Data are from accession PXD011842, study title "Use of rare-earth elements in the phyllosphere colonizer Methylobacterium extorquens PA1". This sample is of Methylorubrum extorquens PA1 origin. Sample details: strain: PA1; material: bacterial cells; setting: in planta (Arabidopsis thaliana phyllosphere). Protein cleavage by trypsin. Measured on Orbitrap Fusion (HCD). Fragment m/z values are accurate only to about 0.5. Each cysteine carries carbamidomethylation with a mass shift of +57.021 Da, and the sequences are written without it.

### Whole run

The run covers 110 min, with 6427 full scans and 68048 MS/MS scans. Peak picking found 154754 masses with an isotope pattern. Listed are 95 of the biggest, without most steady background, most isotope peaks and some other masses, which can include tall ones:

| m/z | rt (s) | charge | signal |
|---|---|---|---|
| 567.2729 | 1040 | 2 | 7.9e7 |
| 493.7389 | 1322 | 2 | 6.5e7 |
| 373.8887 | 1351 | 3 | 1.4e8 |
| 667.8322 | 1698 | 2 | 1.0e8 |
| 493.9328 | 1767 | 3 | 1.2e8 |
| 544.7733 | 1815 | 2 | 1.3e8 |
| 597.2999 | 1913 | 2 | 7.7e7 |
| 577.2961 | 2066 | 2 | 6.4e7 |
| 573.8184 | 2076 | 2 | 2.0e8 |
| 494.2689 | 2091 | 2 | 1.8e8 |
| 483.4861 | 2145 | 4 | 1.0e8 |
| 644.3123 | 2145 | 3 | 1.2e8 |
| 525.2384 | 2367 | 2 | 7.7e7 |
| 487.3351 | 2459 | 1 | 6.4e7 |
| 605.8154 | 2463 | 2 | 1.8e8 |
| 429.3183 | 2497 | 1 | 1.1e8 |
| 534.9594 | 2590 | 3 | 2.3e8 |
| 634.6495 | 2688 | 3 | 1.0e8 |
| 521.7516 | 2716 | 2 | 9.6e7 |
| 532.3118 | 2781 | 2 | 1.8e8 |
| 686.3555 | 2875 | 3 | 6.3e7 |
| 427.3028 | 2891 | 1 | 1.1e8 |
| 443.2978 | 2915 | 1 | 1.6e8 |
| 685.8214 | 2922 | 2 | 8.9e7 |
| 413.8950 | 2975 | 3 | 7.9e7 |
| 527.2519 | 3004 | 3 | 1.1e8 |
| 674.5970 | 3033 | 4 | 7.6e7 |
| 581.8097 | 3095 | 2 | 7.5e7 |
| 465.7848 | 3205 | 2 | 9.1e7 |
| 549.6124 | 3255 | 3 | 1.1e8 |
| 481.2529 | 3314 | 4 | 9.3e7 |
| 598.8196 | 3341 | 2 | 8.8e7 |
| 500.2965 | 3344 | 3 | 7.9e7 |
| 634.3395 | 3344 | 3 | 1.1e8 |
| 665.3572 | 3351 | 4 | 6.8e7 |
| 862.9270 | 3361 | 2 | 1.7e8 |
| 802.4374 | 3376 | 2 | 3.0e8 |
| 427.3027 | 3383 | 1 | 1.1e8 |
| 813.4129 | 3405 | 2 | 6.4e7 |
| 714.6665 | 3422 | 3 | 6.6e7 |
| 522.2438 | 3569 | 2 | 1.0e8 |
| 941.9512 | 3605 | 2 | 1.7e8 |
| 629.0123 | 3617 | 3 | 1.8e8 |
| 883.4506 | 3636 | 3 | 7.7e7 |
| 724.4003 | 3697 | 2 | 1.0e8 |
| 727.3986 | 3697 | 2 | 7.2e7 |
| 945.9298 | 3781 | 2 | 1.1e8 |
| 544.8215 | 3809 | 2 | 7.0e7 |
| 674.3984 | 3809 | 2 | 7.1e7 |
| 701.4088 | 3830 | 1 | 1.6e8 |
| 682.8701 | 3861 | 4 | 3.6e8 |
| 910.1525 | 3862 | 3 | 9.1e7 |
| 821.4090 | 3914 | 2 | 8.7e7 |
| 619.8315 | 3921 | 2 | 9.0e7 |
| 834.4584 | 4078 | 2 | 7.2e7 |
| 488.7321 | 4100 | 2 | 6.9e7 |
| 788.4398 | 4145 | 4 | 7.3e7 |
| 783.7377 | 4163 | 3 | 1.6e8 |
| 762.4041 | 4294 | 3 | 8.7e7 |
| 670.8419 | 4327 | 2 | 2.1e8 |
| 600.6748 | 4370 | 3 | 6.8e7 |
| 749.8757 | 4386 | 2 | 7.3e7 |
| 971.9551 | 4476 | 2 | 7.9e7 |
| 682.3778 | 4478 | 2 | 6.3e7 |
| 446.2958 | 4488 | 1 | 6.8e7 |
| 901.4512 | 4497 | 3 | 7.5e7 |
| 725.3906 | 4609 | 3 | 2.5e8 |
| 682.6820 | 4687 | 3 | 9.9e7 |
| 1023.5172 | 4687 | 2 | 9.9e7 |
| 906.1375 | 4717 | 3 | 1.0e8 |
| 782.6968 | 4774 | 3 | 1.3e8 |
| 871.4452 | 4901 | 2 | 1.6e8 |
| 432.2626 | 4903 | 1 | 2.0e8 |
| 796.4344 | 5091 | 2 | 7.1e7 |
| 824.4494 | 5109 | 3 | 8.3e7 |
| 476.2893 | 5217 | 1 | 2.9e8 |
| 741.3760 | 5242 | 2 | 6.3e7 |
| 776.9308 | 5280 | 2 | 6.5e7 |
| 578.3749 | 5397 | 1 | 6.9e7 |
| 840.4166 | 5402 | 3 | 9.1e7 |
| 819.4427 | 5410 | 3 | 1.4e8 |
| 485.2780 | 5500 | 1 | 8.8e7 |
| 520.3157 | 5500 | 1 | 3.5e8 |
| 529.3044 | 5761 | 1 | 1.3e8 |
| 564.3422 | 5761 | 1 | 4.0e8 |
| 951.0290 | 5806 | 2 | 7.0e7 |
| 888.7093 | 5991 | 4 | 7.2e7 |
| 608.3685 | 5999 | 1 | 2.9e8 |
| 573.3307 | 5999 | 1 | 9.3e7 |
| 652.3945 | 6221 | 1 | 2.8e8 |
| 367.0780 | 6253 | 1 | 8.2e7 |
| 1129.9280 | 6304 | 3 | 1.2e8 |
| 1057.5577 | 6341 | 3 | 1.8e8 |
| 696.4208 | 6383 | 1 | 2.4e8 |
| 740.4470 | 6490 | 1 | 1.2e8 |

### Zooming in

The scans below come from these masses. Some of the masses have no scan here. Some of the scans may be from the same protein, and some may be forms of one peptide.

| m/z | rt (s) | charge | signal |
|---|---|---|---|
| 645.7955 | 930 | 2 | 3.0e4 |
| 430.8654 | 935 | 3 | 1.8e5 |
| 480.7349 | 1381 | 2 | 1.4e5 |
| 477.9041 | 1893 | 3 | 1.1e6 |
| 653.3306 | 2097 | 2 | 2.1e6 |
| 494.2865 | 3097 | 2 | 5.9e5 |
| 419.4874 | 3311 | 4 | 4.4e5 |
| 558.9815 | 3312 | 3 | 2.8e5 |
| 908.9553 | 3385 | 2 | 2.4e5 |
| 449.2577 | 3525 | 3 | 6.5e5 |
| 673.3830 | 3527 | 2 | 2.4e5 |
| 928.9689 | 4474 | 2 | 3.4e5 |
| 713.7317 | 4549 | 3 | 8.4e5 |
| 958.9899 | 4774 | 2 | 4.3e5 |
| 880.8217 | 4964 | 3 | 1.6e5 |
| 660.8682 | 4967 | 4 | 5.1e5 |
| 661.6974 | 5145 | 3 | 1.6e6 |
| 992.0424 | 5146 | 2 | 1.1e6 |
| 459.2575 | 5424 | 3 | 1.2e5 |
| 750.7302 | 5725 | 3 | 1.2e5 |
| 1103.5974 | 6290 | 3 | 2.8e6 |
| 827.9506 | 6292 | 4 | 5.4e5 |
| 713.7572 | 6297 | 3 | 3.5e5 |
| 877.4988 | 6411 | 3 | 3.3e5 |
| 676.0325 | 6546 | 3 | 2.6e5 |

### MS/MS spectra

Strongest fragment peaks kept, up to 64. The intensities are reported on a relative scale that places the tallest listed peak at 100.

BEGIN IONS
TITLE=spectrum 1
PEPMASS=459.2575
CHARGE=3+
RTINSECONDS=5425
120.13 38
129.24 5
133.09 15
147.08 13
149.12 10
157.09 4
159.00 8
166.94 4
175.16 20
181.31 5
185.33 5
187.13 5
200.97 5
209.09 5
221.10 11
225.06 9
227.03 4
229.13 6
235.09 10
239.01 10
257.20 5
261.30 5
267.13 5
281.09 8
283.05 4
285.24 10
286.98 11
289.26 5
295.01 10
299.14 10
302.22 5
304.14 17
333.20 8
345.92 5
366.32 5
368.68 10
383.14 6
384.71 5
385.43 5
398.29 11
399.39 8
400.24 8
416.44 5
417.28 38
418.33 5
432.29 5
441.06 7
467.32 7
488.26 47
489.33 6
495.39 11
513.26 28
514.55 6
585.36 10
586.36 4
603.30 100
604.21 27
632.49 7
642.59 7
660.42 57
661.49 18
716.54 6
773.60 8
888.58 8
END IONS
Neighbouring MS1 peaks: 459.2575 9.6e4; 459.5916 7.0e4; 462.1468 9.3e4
Proposed peptides:
1. KGVLDFLDALER: 0.99
Source protein: Glycosyl transferase group 1 (Mchl_2912, B7KQI7, Methylorubrum extorquens)
Identified fragments:
imm(F)	120.13
y1-H2O	157.09
y1	175.16
y3^2	209.09
b3	285.24
y5^2	302.22
y2	304.14
b4	398.29
y3	417.28
y3 isotope	418.33
y7^2	432.29
y4	488.26
y4 isotope	489.33
b5-H2O	495.39
b5	513.26
y5-H2O	585.36
y5	603.30
y5 isotope	604.21
b6	660.42
b6 isotope	661.49
y6	716.54
b7	773.60
b8	888.58

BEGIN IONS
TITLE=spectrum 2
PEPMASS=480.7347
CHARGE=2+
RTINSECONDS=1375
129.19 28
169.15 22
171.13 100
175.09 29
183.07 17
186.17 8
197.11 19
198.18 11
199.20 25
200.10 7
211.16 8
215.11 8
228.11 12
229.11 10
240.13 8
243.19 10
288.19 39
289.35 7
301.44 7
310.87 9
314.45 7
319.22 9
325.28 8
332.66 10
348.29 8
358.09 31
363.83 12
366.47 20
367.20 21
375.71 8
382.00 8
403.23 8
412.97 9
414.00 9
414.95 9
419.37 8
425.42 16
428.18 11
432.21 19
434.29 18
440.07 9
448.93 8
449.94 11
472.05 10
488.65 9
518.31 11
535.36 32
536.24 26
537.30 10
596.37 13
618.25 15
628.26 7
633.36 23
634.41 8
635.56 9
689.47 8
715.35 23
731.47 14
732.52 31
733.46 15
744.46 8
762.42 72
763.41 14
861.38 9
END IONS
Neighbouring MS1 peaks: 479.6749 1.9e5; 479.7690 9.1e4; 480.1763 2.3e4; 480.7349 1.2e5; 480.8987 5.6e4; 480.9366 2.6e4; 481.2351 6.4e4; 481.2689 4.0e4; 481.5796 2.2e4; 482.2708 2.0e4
Proposed peptides:
1. VVEDDDLR: 0.99
Source protein: Glycosyl transferase group 1 (Mchl_2912, B7KQI7, Methylorubrum extorquens)
Identified fragments:
a2	171.13
y1	175.09
b2	199.20
y2	288.19
y3	403.23
p-H2O^2	472.05
y4	518.31
y5	633.36
y5 isotope	634.41
y6-H2O	744.46
y6	762.42
y6 isotope	763.41
y7	861.38

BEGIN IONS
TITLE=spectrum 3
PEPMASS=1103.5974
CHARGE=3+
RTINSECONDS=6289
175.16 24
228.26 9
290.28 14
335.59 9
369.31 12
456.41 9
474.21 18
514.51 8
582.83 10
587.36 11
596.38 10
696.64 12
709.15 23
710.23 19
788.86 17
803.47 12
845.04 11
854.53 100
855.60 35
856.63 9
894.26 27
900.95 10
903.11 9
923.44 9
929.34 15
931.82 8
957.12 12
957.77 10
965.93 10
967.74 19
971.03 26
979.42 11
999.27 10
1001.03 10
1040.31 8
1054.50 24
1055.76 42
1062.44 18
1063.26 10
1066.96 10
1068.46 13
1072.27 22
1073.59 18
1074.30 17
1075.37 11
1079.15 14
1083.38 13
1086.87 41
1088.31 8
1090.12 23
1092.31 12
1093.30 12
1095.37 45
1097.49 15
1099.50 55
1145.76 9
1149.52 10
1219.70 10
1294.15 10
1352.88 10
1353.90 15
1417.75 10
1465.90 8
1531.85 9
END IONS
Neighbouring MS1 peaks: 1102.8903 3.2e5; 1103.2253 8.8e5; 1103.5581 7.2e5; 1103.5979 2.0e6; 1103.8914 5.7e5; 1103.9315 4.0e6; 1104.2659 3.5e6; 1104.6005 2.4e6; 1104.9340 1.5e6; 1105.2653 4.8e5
Proposed peptides:
1. LNIDEHPGVWQQIGQQLGLQSIPAVIAIDR: 0.90
Source protein: Co-chaperone YbbN (BK022_18670, A0A1S1P6F6, Methylorubrum extorquens)
Identified fragments:
y1	175.16
b2	228.26
y2	290.28
b4 or y4-H2O	456.41
y4	474.21
y5	587.36
y8	854.53
y8 isotope	855.60
y9	967.74
b17^2	979.42
y10	1054.50
y24^2	1294.15
y13	1352.88
b12	1417.75
y14	1465.90

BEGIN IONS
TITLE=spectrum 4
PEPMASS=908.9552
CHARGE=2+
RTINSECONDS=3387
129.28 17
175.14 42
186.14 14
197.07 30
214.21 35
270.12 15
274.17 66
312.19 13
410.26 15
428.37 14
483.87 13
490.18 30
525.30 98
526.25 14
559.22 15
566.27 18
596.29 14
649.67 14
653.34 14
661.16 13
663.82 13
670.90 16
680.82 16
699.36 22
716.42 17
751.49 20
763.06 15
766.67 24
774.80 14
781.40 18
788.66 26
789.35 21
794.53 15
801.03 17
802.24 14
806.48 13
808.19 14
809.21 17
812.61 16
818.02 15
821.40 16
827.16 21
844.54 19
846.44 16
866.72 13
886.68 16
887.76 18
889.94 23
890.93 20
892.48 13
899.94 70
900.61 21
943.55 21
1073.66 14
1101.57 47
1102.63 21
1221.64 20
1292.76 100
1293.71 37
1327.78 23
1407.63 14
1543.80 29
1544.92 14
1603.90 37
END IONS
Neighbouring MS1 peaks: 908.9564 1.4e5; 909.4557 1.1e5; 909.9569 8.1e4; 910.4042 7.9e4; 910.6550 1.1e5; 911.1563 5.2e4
Proposed peptides:
1. GRPVDAFMGAVPESEVR: 0.99
Source protein: Co-chaperone YbbN (BK022_18670, A0A1S1P6F6, Methylorubrum extorquens)
Identified fragments:
y1	175.14
a2	186.14
b2-NH3	197.07
b2	214.21
y2	274.17
b4	410.26
y4	490.18
b5	525.30
b5 isotope	526.25
b6	596.29
y6-NH3	699.36
y6	716.42
a8	846.44
p-H2O^2	899.94
y9	943.55
a11	1073.66
b11	1101.57
b11 isotope	1102.63
y11	1221.64
y12	1292.76
y12 isotope	1293.71
b13	1327.78
y13	1407.63
b15	1543.80
b15 isotope	1544.92
y15	1603.90

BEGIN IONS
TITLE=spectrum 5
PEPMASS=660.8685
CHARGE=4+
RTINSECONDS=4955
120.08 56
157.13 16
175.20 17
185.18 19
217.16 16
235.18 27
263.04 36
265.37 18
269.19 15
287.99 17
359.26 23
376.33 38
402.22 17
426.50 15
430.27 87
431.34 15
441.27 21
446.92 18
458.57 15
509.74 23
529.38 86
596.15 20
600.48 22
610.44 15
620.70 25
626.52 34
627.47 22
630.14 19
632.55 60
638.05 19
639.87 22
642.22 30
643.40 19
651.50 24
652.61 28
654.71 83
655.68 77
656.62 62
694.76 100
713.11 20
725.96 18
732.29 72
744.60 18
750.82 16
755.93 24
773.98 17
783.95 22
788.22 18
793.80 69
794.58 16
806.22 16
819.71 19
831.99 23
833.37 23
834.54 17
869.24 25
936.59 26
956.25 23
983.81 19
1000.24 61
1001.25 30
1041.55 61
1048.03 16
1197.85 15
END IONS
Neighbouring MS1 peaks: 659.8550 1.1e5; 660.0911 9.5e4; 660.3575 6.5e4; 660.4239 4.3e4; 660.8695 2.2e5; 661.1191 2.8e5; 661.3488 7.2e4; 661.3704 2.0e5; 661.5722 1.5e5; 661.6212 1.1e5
Proposed peptides:
1. FDLALGLNAAGKREEAVDQLVAIAR: 0.99
Source protein: Co-chaperone YbbN (BK022_18670, A0A1S1P6F6, Methylorubrum extorquens)
Identified fragments:
imm(F)	120.08
y1-H2O	157.13
y1	175.20
a2	235.18
b2	263.04
y5^2	265.37
y3	359.26
b3	376.33
y4	430.27
y4 isotope	431.34
y5	529.38
y6	642.22
y20^3	694.76
y21^3	732.29
b15^2 or y23^3	793.80
y24^3	831.99
y18^2	956.25
b19^2	1000.24
y20^2	1041.55

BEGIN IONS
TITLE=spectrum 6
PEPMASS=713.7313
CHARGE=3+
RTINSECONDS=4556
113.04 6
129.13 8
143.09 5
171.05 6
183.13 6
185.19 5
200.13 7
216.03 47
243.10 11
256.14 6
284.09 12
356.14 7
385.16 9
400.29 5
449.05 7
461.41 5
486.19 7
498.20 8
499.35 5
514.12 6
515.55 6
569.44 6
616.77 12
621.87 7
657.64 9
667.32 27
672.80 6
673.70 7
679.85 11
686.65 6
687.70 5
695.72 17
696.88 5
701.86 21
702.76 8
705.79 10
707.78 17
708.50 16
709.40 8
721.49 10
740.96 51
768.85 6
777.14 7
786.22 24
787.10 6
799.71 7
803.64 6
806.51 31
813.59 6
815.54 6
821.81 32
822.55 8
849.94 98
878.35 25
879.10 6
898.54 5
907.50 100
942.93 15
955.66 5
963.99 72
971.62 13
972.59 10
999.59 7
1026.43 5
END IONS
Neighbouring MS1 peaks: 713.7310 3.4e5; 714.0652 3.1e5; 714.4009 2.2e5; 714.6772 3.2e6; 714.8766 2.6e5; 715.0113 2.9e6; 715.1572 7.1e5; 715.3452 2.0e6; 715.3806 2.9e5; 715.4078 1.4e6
Proposed peptides:
1. AALELAEQAGTLGDLAALQKR: 0.99
Source protein: Co-chaperone YbbN (BK022_18670, A0A1S1P6F6, Methylorubrum extorquens)
Identified fragments:
b2	143.09
y3^2	216.03
b3	256.14
b4	385.16
y7^2	400.29
b5	498.20
b6	569.44
y12^2	621.87
y13^2	657.64
p-H2O^3	707.78
y14^2	721.49
y15^2	786.22
y7	799.71
y16^2	821.81
y17^2	878.35
y18^2	942.93
y9	971.62
y9 isotope	972.59

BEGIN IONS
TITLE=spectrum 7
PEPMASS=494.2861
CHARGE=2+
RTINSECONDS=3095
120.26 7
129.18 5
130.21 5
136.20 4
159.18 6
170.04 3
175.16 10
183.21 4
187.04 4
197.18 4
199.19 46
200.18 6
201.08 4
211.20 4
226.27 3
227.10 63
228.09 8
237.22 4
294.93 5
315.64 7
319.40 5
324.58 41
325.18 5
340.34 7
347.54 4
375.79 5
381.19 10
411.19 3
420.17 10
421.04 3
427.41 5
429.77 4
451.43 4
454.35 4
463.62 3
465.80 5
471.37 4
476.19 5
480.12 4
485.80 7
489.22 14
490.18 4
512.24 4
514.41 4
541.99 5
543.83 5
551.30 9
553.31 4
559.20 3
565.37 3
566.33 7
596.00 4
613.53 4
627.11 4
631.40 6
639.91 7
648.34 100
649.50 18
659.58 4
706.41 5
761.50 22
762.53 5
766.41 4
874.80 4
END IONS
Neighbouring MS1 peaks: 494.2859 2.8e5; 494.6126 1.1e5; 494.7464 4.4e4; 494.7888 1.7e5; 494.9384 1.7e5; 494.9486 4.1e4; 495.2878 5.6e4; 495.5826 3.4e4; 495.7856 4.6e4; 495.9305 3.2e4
Proposed peptides:
1. ILLPMSSAR: 0.99
Source protein: histidine kinase (KEC54_15790, A0AAX3W9I7, Methylorubrum extorquens)
Identified fragments:
y1	175.16
a2	199.19
b2	227.10
y6^2	324.58
b3	340.34
y7^2	381.19
y4	420.17
y4 isotope	421.04
y5	551.30
y6-NH3	631.40
y6	648.34
y6 isotope	649.50
y7	761.50
y7 isotope	762.53

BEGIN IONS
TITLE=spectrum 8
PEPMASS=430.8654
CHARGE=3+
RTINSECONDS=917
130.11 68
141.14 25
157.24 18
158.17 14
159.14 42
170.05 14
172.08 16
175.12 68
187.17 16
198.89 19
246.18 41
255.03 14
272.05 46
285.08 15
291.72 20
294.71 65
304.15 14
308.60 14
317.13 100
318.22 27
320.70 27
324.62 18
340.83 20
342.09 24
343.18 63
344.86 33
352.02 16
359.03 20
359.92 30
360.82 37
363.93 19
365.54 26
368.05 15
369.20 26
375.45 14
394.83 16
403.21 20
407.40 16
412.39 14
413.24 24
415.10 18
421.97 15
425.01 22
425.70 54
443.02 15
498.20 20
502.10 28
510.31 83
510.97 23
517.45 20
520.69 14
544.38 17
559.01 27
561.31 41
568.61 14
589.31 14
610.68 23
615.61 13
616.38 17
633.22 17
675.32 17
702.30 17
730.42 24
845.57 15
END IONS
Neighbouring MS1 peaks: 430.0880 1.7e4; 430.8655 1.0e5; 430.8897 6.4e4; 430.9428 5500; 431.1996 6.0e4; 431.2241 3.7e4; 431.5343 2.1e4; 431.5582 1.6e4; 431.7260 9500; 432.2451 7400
Proposed peptides:
1. ADRSWNEDAAR: 0.99
Source protein: Co-chaperone YbbN (BK022_18670, A0A1S1P6F6, Methylorubrum extorquens)
Identified fragments:
imm(W)	159.14
b3^2	172.08
y1	175.12
b2	187.17
y2	246.18
b5^2	308.60
y3	317.13
b3	343.18
b4-NH3	413.24
p-H2O^3	425.01
b10^2	559.01
y5	561.31
b5	616.38
y6	675.32
b6	730.42

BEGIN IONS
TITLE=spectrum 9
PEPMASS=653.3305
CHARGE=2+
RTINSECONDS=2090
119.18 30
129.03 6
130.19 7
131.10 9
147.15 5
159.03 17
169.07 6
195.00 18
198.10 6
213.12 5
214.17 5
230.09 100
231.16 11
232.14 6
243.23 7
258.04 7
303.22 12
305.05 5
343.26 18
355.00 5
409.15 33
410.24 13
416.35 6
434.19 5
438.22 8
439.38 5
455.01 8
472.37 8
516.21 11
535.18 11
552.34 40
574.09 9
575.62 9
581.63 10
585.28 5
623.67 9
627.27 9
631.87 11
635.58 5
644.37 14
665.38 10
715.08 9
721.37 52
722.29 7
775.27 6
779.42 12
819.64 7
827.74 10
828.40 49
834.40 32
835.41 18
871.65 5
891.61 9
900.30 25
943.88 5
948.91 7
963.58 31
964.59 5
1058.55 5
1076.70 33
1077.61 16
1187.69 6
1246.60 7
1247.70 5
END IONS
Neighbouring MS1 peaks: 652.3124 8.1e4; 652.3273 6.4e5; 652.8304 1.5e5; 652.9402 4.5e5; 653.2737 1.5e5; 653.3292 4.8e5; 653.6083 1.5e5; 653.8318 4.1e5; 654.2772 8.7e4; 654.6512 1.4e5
Proposed peptides:
1. TQLELGETESAK: 0.99
Source protein: Co-chaperone YbbN (BK022_18670, A0A1S1P6F6, Methylorubrum extorquens)
Identified fragments:
y1-H2O	129.03
y1-NH3	130.19
y1	147.15
b2-NH3	213.12
b2	230.09
y3	305.05
b3	343.26
y4-H2O	416.35
y4	434.19
b4	472.37
y5	535.18
b5	585.28
p-H2O^2	644.37
y7	721.37
y7 isotope	722.29
y8	834.40
y8 isotope	835.41
y9	963.58
y9 isotope	964.59
y10-H2O	1058.55
y10	1076.70
y10 isotope	1077.61
y11-NH3	1187.69

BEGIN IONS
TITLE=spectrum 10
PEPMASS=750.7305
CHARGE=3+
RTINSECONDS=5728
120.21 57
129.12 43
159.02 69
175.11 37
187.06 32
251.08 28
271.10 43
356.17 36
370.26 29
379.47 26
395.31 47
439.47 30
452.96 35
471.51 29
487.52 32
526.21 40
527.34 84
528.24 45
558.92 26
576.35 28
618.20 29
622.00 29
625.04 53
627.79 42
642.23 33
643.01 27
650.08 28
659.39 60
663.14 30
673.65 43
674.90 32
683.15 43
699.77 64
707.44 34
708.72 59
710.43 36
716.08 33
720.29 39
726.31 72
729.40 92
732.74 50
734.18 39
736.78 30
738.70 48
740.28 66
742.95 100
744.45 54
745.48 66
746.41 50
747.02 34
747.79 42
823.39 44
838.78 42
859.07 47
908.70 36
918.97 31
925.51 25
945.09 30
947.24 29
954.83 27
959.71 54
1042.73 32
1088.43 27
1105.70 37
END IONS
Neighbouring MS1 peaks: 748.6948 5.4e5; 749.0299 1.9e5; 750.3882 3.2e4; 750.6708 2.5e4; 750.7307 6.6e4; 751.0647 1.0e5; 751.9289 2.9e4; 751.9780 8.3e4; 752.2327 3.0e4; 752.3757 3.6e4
Proposed peptides:
1. KQLLQFFEAWGLM[Oxidation]DPAAIR: 0.99
Source protein: Co-chaperone YbbN (BK022_18670, A0A1S1P6F6, Methylorubrum extorquens)
Identified fragments:
imm(F)	120.21
b2^2	129.12
imm(W)	159.02
y1	175.11
b3	370.26
y9-H2O^2	471.51
y5	527.34
y6	642.23
y12^2	673.65
b11^2	674.90
y13^2	747.02
b9	1105.70

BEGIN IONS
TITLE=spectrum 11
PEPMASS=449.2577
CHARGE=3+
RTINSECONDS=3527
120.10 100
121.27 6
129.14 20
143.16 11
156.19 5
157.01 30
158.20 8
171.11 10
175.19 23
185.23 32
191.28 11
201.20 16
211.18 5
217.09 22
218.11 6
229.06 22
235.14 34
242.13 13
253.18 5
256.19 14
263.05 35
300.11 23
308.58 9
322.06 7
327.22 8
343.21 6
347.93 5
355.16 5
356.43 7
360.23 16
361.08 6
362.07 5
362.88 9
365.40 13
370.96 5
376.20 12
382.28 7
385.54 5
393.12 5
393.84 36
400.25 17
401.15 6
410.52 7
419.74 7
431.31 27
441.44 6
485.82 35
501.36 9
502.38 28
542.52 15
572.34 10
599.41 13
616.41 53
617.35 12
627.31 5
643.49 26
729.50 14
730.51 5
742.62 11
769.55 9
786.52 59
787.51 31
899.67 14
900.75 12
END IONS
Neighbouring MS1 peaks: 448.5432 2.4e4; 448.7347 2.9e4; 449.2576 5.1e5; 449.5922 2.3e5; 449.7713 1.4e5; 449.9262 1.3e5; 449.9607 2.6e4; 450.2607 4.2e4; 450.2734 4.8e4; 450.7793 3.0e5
Against scan 5, this peptide measures about 1294.69 Da lighter. Shared peaks include scan 5's b3 and y1. Moved by the same mass, divided by the ion's charge: that scan's y20^2 to 393.84 (y8^2 here).
Proposed peptides:
1. FDLALGLNAAGKR: 0.99
Source protein: Co-chaperone YbbN (BK022_18670, A0A1S1P6F6, Methylorubrum extorquens)
Identified fragments:
imm(F)	120.10
y1	175.19
a2	235.14
y8^3 or b2	263.05
y3-NH3	343.21
y3	360.23
y7^2	365.40
b3	376.20
y8^2	393.84
y4	431.31
y10^2	485.82
y5	502.38
y11^2	542.52
b6-H2O or y6-NH3	599.41
y6	616.41
y7	729.50
b7	730.51
y8	786.52
y8 isotope	787.51
y9	899.67

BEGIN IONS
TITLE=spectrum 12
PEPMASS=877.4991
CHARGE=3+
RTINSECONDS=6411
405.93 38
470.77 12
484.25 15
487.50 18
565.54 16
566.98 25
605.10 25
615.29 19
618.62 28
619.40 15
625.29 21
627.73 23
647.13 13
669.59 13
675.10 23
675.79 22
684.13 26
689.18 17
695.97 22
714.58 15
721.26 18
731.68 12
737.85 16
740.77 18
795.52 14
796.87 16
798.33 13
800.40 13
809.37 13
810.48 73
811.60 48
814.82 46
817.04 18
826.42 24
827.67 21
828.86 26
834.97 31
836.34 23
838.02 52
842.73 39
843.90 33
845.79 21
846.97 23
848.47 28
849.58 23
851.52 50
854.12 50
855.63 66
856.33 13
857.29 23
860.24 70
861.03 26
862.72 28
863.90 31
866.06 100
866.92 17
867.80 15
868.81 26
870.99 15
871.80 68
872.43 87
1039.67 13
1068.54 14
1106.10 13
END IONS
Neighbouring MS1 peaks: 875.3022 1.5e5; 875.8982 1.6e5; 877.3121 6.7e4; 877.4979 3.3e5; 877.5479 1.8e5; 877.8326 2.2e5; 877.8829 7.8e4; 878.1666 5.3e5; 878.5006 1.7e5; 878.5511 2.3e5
Proposed peptides:
1. VTLEDLRPDLTLILDLPPEAGLAR: 0.90
Source protein: Thymidylate kinase (tmk, A0AAX3WMJ0, Methylorubrum extorquens)
Identified fragments:
y8^2	405.93
b12^2	684.13
b13^2	740.77
b14^2 or y15^2	796.87
b7-H2O	809.37
y8	810.48
y8 isotope	811.60
y16^2	854.12
p-H2O^3	871.80
b9	1039.67

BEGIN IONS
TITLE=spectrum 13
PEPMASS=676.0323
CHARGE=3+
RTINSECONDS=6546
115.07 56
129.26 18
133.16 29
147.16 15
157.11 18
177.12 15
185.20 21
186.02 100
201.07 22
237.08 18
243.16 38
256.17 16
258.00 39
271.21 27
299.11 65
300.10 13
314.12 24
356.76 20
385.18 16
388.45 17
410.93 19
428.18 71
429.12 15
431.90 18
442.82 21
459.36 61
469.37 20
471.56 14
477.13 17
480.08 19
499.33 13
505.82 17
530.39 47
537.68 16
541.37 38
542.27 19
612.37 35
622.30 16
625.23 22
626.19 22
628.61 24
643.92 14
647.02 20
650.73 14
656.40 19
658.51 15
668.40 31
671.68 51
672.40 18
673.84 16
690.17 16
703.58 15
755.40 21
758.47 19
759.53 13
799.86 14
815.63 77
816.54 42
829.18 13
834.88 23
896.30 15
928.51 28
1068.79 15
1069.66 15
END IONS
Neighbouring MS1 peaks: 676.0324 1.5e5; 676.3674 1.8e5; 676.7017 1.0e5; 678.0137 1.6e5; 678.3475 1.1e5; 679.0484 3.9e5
Proposed peptides:
1. [Carbamyl]-AALELAEQAGTLGDLAALQK: 0.90
Source protein: Co-chaperone YbbN (BK022_18670, A0A1S1P6F6, Methylorubrum extorquens)
Identified fragments:
b1	115.07
y1	147.16
b2	186.02
a3 or b5^2	271.21
b3	299.11
y3	388.45
b4	428.18
b4 isotope	429.12
y4	459.36
b10^2	499.33
y5	530.39
b5	541.37
b5 isotope	542.27
b6	612.37
y7	758.47
y16^2	799.86
y8	815.63
y8 isotope	816.54
y9	928.51

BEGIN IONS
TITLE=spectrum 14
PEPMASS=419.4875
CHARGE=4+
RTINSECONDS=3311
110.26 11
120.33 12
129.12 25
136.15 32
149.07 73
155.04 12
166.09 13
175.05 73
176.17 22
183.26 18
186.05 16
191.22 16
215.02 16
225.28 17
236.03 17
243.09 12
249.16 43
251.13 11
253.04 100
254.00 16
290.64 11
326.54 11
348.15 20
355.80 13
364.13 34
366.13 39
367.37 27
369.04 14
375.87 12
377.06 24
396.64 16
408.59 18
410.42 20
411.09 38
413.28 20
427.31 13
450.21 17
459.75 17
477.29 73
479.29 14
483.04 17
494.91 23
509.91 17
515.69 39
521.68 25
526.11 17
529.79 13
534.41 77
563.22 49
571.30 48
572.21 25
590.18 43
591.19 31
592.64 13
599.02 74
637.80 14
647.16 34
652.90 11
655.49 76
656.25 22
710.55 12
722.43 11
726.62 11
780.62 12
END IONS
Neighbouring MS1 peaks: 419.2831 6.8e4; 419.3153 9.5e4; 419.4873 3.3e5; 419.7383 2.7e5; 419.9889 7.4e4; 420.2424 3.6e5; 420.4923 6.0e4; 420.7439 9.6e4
Proposed peptides:
1. IDHIENLIRPALDR: 0.99
Source protein: Thymidylate kinase (tmk, A0AAX3WMJ0, Methylorubrum extorquens)
Identified fragments:
y1	175.05
b3-H2O	348.15
b3	366.13
y8^2	477.29
b4	479.29
y9^2	534.41
y5	571.30
y10^2	599.02
y11^2	655.49
b6	722.43

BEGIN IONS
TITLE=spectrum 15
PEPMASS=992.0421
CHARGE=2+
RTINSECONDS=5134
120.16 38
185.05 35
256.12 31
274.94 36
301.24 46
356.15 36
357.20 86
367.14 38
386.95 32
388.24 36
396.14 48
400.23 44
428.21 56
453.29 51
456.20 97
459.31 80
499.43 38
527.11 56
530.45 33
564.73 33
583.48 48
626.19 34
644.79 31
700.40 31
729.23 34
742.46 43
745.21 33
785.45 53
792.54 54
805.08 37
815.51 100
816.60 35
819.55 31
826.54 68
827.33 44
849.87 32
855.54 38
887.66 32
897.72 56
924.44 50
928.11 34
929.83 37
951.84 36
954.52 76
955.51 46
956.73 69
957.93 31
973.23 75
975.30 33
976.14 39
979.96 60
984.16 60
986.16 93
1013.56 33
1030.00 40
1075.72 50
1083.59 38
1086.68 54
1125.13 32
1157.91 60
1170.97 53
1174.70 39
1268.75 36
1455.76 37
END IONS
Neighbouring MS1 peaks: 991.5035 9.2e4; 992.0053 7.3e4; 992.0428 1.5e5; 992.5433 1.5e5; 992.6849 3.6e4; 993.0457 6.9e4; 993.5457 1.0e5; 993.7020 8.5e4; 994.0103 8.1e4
Relative to scan 13, the neutral mass is about 43.01 Da lighter. The peaks in common include scan 13's y3, y4, y5 and y8. Moved by the same mass: that scan's b3 to 256.12.
Proposed peptides:
1. AALELAEQAGTLGDLAALQK: 0.98
Source protein: Co-chaperone YbbN (BK022_18670, A0A1S1P6F6, Methylorubrum extorquens)
Identified fragments:
b3	256.12
y3	388.24
y4	459.31
y5	530.45
y8	815.51
y8 isotope	816.60
b8	826.54
b10	954.52
b10 isotope	955.51
y19^2	956.73
y11	1086.68

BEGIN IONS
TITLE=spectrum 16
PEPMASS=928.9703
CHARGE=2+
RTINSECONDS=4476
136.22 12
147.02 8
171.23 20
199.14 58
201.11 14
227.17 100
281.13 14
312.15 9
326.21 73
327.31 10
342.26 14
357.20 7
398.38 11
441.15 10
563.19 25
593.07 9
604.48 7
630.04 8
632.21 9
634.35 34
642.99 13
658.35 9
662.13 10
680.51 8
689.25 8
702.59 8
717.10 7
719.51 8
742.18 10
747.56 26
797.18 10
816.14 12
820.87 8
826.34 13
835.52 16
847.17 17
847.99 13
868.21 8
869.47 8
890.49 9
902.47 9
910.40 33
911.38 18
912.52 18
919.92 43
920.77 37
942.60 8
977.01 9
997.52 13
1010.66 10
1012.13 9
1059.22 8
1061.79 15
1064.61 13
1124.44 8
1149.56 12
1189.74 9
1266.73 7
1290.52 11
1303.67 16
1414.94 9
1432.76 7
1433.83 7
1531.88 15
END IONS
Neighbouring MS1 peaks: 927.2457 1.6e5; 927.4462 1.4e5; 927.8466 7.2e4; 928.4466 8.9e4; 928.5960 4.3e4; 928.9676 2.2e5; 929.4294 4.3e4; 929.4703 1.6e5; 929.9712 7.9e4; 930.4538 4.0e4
Proposed peptides:
1. ILVVEDDYYLATDTAR: 0.99
Source protein: Blue-light-activated histidine kinase (KEC54_26070, A0AAX3WEG1, Methylorubrum extorquens)
Identified fragments:
imm(Y)	136.22
a2	199.14
b2	227.17
b3	326.21
y5	563.19
y6	634.35
y12^2	717.10
y7	747.56
y14^2	816.14
y8	910.40
y8 isotope	911.38
p-H2O^2	919.92
a11	1266.73
y11	1303.67
y12	1432.76
y12 isotope	1433.83
y13	1531.88

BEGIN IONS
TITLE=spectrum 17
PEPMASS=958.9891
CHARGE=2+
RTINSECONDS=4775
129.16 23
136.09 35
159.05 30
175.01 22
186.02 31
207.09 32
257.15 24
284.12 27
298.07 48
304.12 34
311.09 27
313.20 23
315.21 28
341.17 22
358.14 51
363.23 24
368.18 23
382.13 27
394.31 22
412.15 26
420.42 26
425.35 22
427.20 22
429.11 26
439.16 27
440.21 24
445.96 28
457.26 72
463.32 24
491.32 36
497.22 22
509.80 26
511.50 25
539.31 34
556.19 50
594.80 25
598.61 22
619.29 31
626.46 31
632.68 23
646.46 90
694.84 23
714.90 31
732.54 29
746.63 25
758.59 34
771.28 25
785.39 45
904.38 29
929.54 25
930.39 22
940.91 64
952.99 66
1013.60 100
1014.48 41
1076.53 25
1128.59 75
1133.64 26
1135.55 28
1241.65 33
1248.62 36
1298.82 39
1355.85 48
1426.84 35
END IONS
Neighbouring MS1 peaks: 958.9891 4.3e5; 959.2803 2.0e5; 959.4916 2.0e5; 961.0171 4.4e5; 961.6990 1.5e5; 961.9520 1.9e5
Proposed peptides:
1. AYQGAAGGLDPALIDSLER: 0.99
Source protein: Thymidylate kinase (tmk, A0AAX3WMJ0, Methylorubrum extorquens)
Identified fragments:
imm(Y)	136.09
y1	175.01
a2	207.09
y2	304.12
b3	363.23
b4	420.42
a5	463.32
b5	491.32
y5 or b7	619.29
y6	732.54
b9-H2O	771.28
b10	904.38
y9	1013.60
y9 isotope	1014.48
y10	1128.59
y11	1241.65
y12	1298.82
y13	1355.85
y14	1426.84

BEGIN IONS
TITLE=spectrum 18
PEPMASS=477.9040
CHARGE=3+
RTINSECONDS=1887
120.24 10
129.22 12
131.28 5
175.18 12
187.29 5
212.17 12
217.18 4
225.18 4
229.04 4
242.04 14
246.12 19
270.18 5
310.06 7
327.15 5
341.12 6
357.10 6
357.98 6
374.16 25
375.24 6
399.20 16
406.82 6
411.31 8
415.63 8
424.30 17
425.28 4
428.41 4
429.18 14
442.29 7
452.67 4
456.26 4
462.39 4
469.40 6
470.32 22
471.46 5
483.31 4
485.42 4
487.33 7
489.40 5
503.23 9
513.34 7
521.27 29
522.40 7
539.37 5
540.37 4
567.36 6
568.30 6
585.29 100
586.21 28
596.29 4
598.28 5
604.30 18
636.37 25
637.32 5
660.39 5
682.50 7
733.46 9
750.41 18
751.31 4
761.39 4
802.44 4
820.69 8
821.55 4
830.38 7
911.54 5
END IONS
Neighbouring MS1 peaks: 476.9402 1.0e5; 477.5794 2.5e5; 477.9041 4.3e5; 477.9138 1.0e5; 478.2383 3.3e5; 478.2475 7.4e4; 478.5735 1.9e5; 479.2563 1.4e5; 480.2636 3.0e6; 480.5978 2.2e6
Proposed peptides:
1. RIEADPNDFQAR: 0.99
Source protein: Co-chaperone YbbN (BK022_18670, A0A1S1P6F6, Methylorubrum extorquens)
Identified fragments:
imm(F)	120.24
a1	129.22
y1	175.18
y2	246.12
b2	270.18
y3	374.16
y3 isotope	375.24
b3	399.20
y7^2	424.30
a4	442.29
b8^2	456.26
b4	470.32
b4 isotope	471.46
y4-H2O	503.23
y4	521.27
y4 isotope	522.40
b5-H2O	567.36
b5-NH3	568.30
b5	585.29
b5 isotope	586.21
y5	636.37
y5 isotope	637.32
b6	682.50
y6	750.41
y6 isotope	751.31
b8	911.54

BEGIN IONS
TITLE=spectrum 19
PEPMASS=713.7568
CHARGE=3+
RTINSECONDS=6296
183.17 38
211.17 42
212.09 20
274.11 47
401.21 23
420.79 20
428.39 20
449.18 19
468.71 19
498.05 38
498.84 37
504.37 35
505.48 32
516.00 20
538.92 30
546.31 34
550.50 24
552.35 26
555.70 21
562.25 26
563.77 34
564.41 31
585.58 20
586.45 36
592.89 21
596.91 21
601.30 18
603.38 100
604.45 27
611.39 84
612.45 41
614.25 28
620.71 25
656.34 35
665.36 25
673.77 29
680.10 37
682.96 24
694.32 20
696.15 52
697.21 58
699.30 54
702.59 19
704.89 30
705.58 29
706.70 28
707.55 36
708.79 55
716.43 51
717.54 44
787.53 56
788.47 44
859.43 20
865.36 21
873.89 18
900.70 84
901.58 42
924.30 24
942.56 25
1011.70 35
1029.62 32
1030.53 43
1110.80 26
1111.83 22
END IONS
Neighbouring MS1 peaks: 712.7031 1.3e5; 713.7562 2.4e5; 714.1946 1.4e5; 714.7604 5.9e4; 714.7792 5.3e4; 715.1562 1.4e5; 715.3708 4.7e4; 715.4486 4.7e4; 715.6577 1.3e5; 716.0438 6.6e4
Proposed peptides:
1. LRDIIPFSSPIIALVTEVR: 0.99
Source protein: histidine kinase (KEC54_15790, A0AAX3W9I7, Methylorubrum extorquens)
Identified fragments:
y2	274.11
b7^2	428.39
y4	504.37
y10^2 or b10-NH3^2	555.70
b10^2	563.77
y5	603.38
y5 isotope	604.45
b5	611.39
b5 isotope	612.45
b11^2	620.71
y6	716.43
y7	787.53
y8	900.70
y8 isotope	901.58
b8	942.56
b9	1029.62
y10	1110.80
y10 isotope	1111.83

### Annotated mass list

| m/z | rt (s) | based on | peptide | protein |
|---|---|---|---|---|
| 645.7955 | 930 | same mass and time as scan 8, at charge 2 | ADRSWNEDAAR | Co-chaperone YbbN (A0A1S1P6F6) |
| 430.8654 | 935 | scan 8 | ADRSWNEDAAR | Co-chaperone YbbN (A0A1S1P6F6) |
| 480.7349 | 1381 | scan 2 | VVEDDDLR | Glycosyl transferase group 1 (B7KQI7) |
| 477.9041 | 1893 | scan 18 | RIEADPNDFQAR | Co-chaperone YbbN (A0A1S1P6F6) |
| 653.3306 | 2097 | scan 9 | TQLELGETESAK | Co-chaperone YbbN (A0A1S1P6F6) |
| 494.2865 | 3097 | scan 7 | ILLPMSSAR | histidine kinase (A0AAX3W9I7) |
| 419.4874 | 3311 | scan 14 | IDHIENLIRPALDR | tmk |
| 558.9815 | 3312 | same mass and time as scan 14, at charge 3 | IDHIENLIRPALDR | tmk |
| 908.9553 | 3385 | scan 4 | GRPVDAFMGAVPESEVR | Co-chaperone YbbN (A0A1S1P6F6) |
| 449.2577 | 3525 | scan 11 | FDLALGLNAAGKR | Co-chaperone YbbN (A0A1S1P6F6) |
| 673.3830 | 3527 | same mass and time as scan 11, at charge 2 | FDLALGLNAAGKR | Co-chaperone YbbN (A0A1S1P6F6) |
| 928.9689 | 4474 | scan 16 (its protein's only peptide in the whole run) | ILVVEDDYYLATDTAR | Blue-light-activated histidine kinase (A0AAX3WEG1) (rests on one peptide) |
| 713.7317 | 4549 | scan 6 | AALELAEQAGTLGDLAALQKR | Co-chaperone YbbN (A0A1S1P6F6) |
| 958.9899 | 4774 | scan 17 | AYQGAAGGLDPALIDSLER | tmk |
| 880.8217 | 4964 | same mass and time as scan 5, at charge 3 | FDLALGLNAAGKREEAVDQLVAIAR | Co-chaperone YbbN (A0A1S1P6F6) |
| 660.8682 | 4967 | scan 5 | FDLALGLNAAGKREEAVDQLVAIAR | Co-chaperone YbbN (A0A1S1P6F6) |
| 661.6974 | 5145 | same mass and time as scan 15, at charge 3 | AALELAEQAGTLGDLAALQK | Co-chaperone YbbN (A0A1S1P6F6) |
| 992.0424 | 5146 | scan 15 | AALELAEQAGTLGDLAALQK | Co-chaperone YbbN (A0A1S1P6F6) |
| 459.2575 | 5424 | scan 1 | KGVLDFLDALER | Glycosyl transferase group 1 (B7KQI7) |
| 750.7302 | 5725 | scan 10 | KQLLQFFEAWGLM[Oxidation]DPAAIR | Co-chaperone YbbN (A0A1S1P6F6) |
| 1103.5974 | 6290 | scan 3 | LNIDEHPGVWQQIGQQLGLQSIPAVIAIDR | Co-chaperone YbbN (A0A1S1P6F6) |
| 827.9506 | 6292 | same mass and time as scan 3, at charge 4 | LNIDEHPGVWQQIGQQLGLQSIPAVIAIDR | Co-chaperone YbbN (A0A1S1P6F6) |
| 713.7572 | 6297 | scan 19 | LRDIIPFSSPIIALVTEVR | histidine kinase (A0AAX3W9I7) |
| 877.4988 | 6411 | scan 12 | VTLEDLRPDLTLILDLPPEAGLAR | tmk |
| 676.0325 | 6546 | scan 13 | [Carbamyl]-AALELAEQAGTLGDLAALQK | Co-chaperone YbbN (A0A1S1P6F6) |

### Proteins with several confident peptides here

- Scans 1 and 2: 2 peptides of Glycosyl transferase group 1 (Mchl_2912, B7KQI7, Methylorubrum extorquens). These scans cover residues 219-230 and 346-353 of its 412 residues.
- Scans 3, 4, 5, 6, 8, 9, 10, 11, 13, 15 and 18: 10 peptides of Co-chaperone YbbN (BK022_18670, A0A1S1P6F6, Methylorubrum extorquens). These scans cover residues 72-118, 173-184 and 205-291 of its 302 residues.
- Scans 7 and 19: 2 peptides of histidine kinase (KEC54_15790, A0AAX3W9I7, Methylorubrum extorquens). These scans cover residues 58-76 and 360-368 of its 377 residues.
- Scans 12, 14 and 17: 3 peptides of Thymidylate kinase (tmk, A0AAX3WMJ0, Methylorubrum extorquens). These scans cover residues 81-94 and 109-151 of its 244 residues.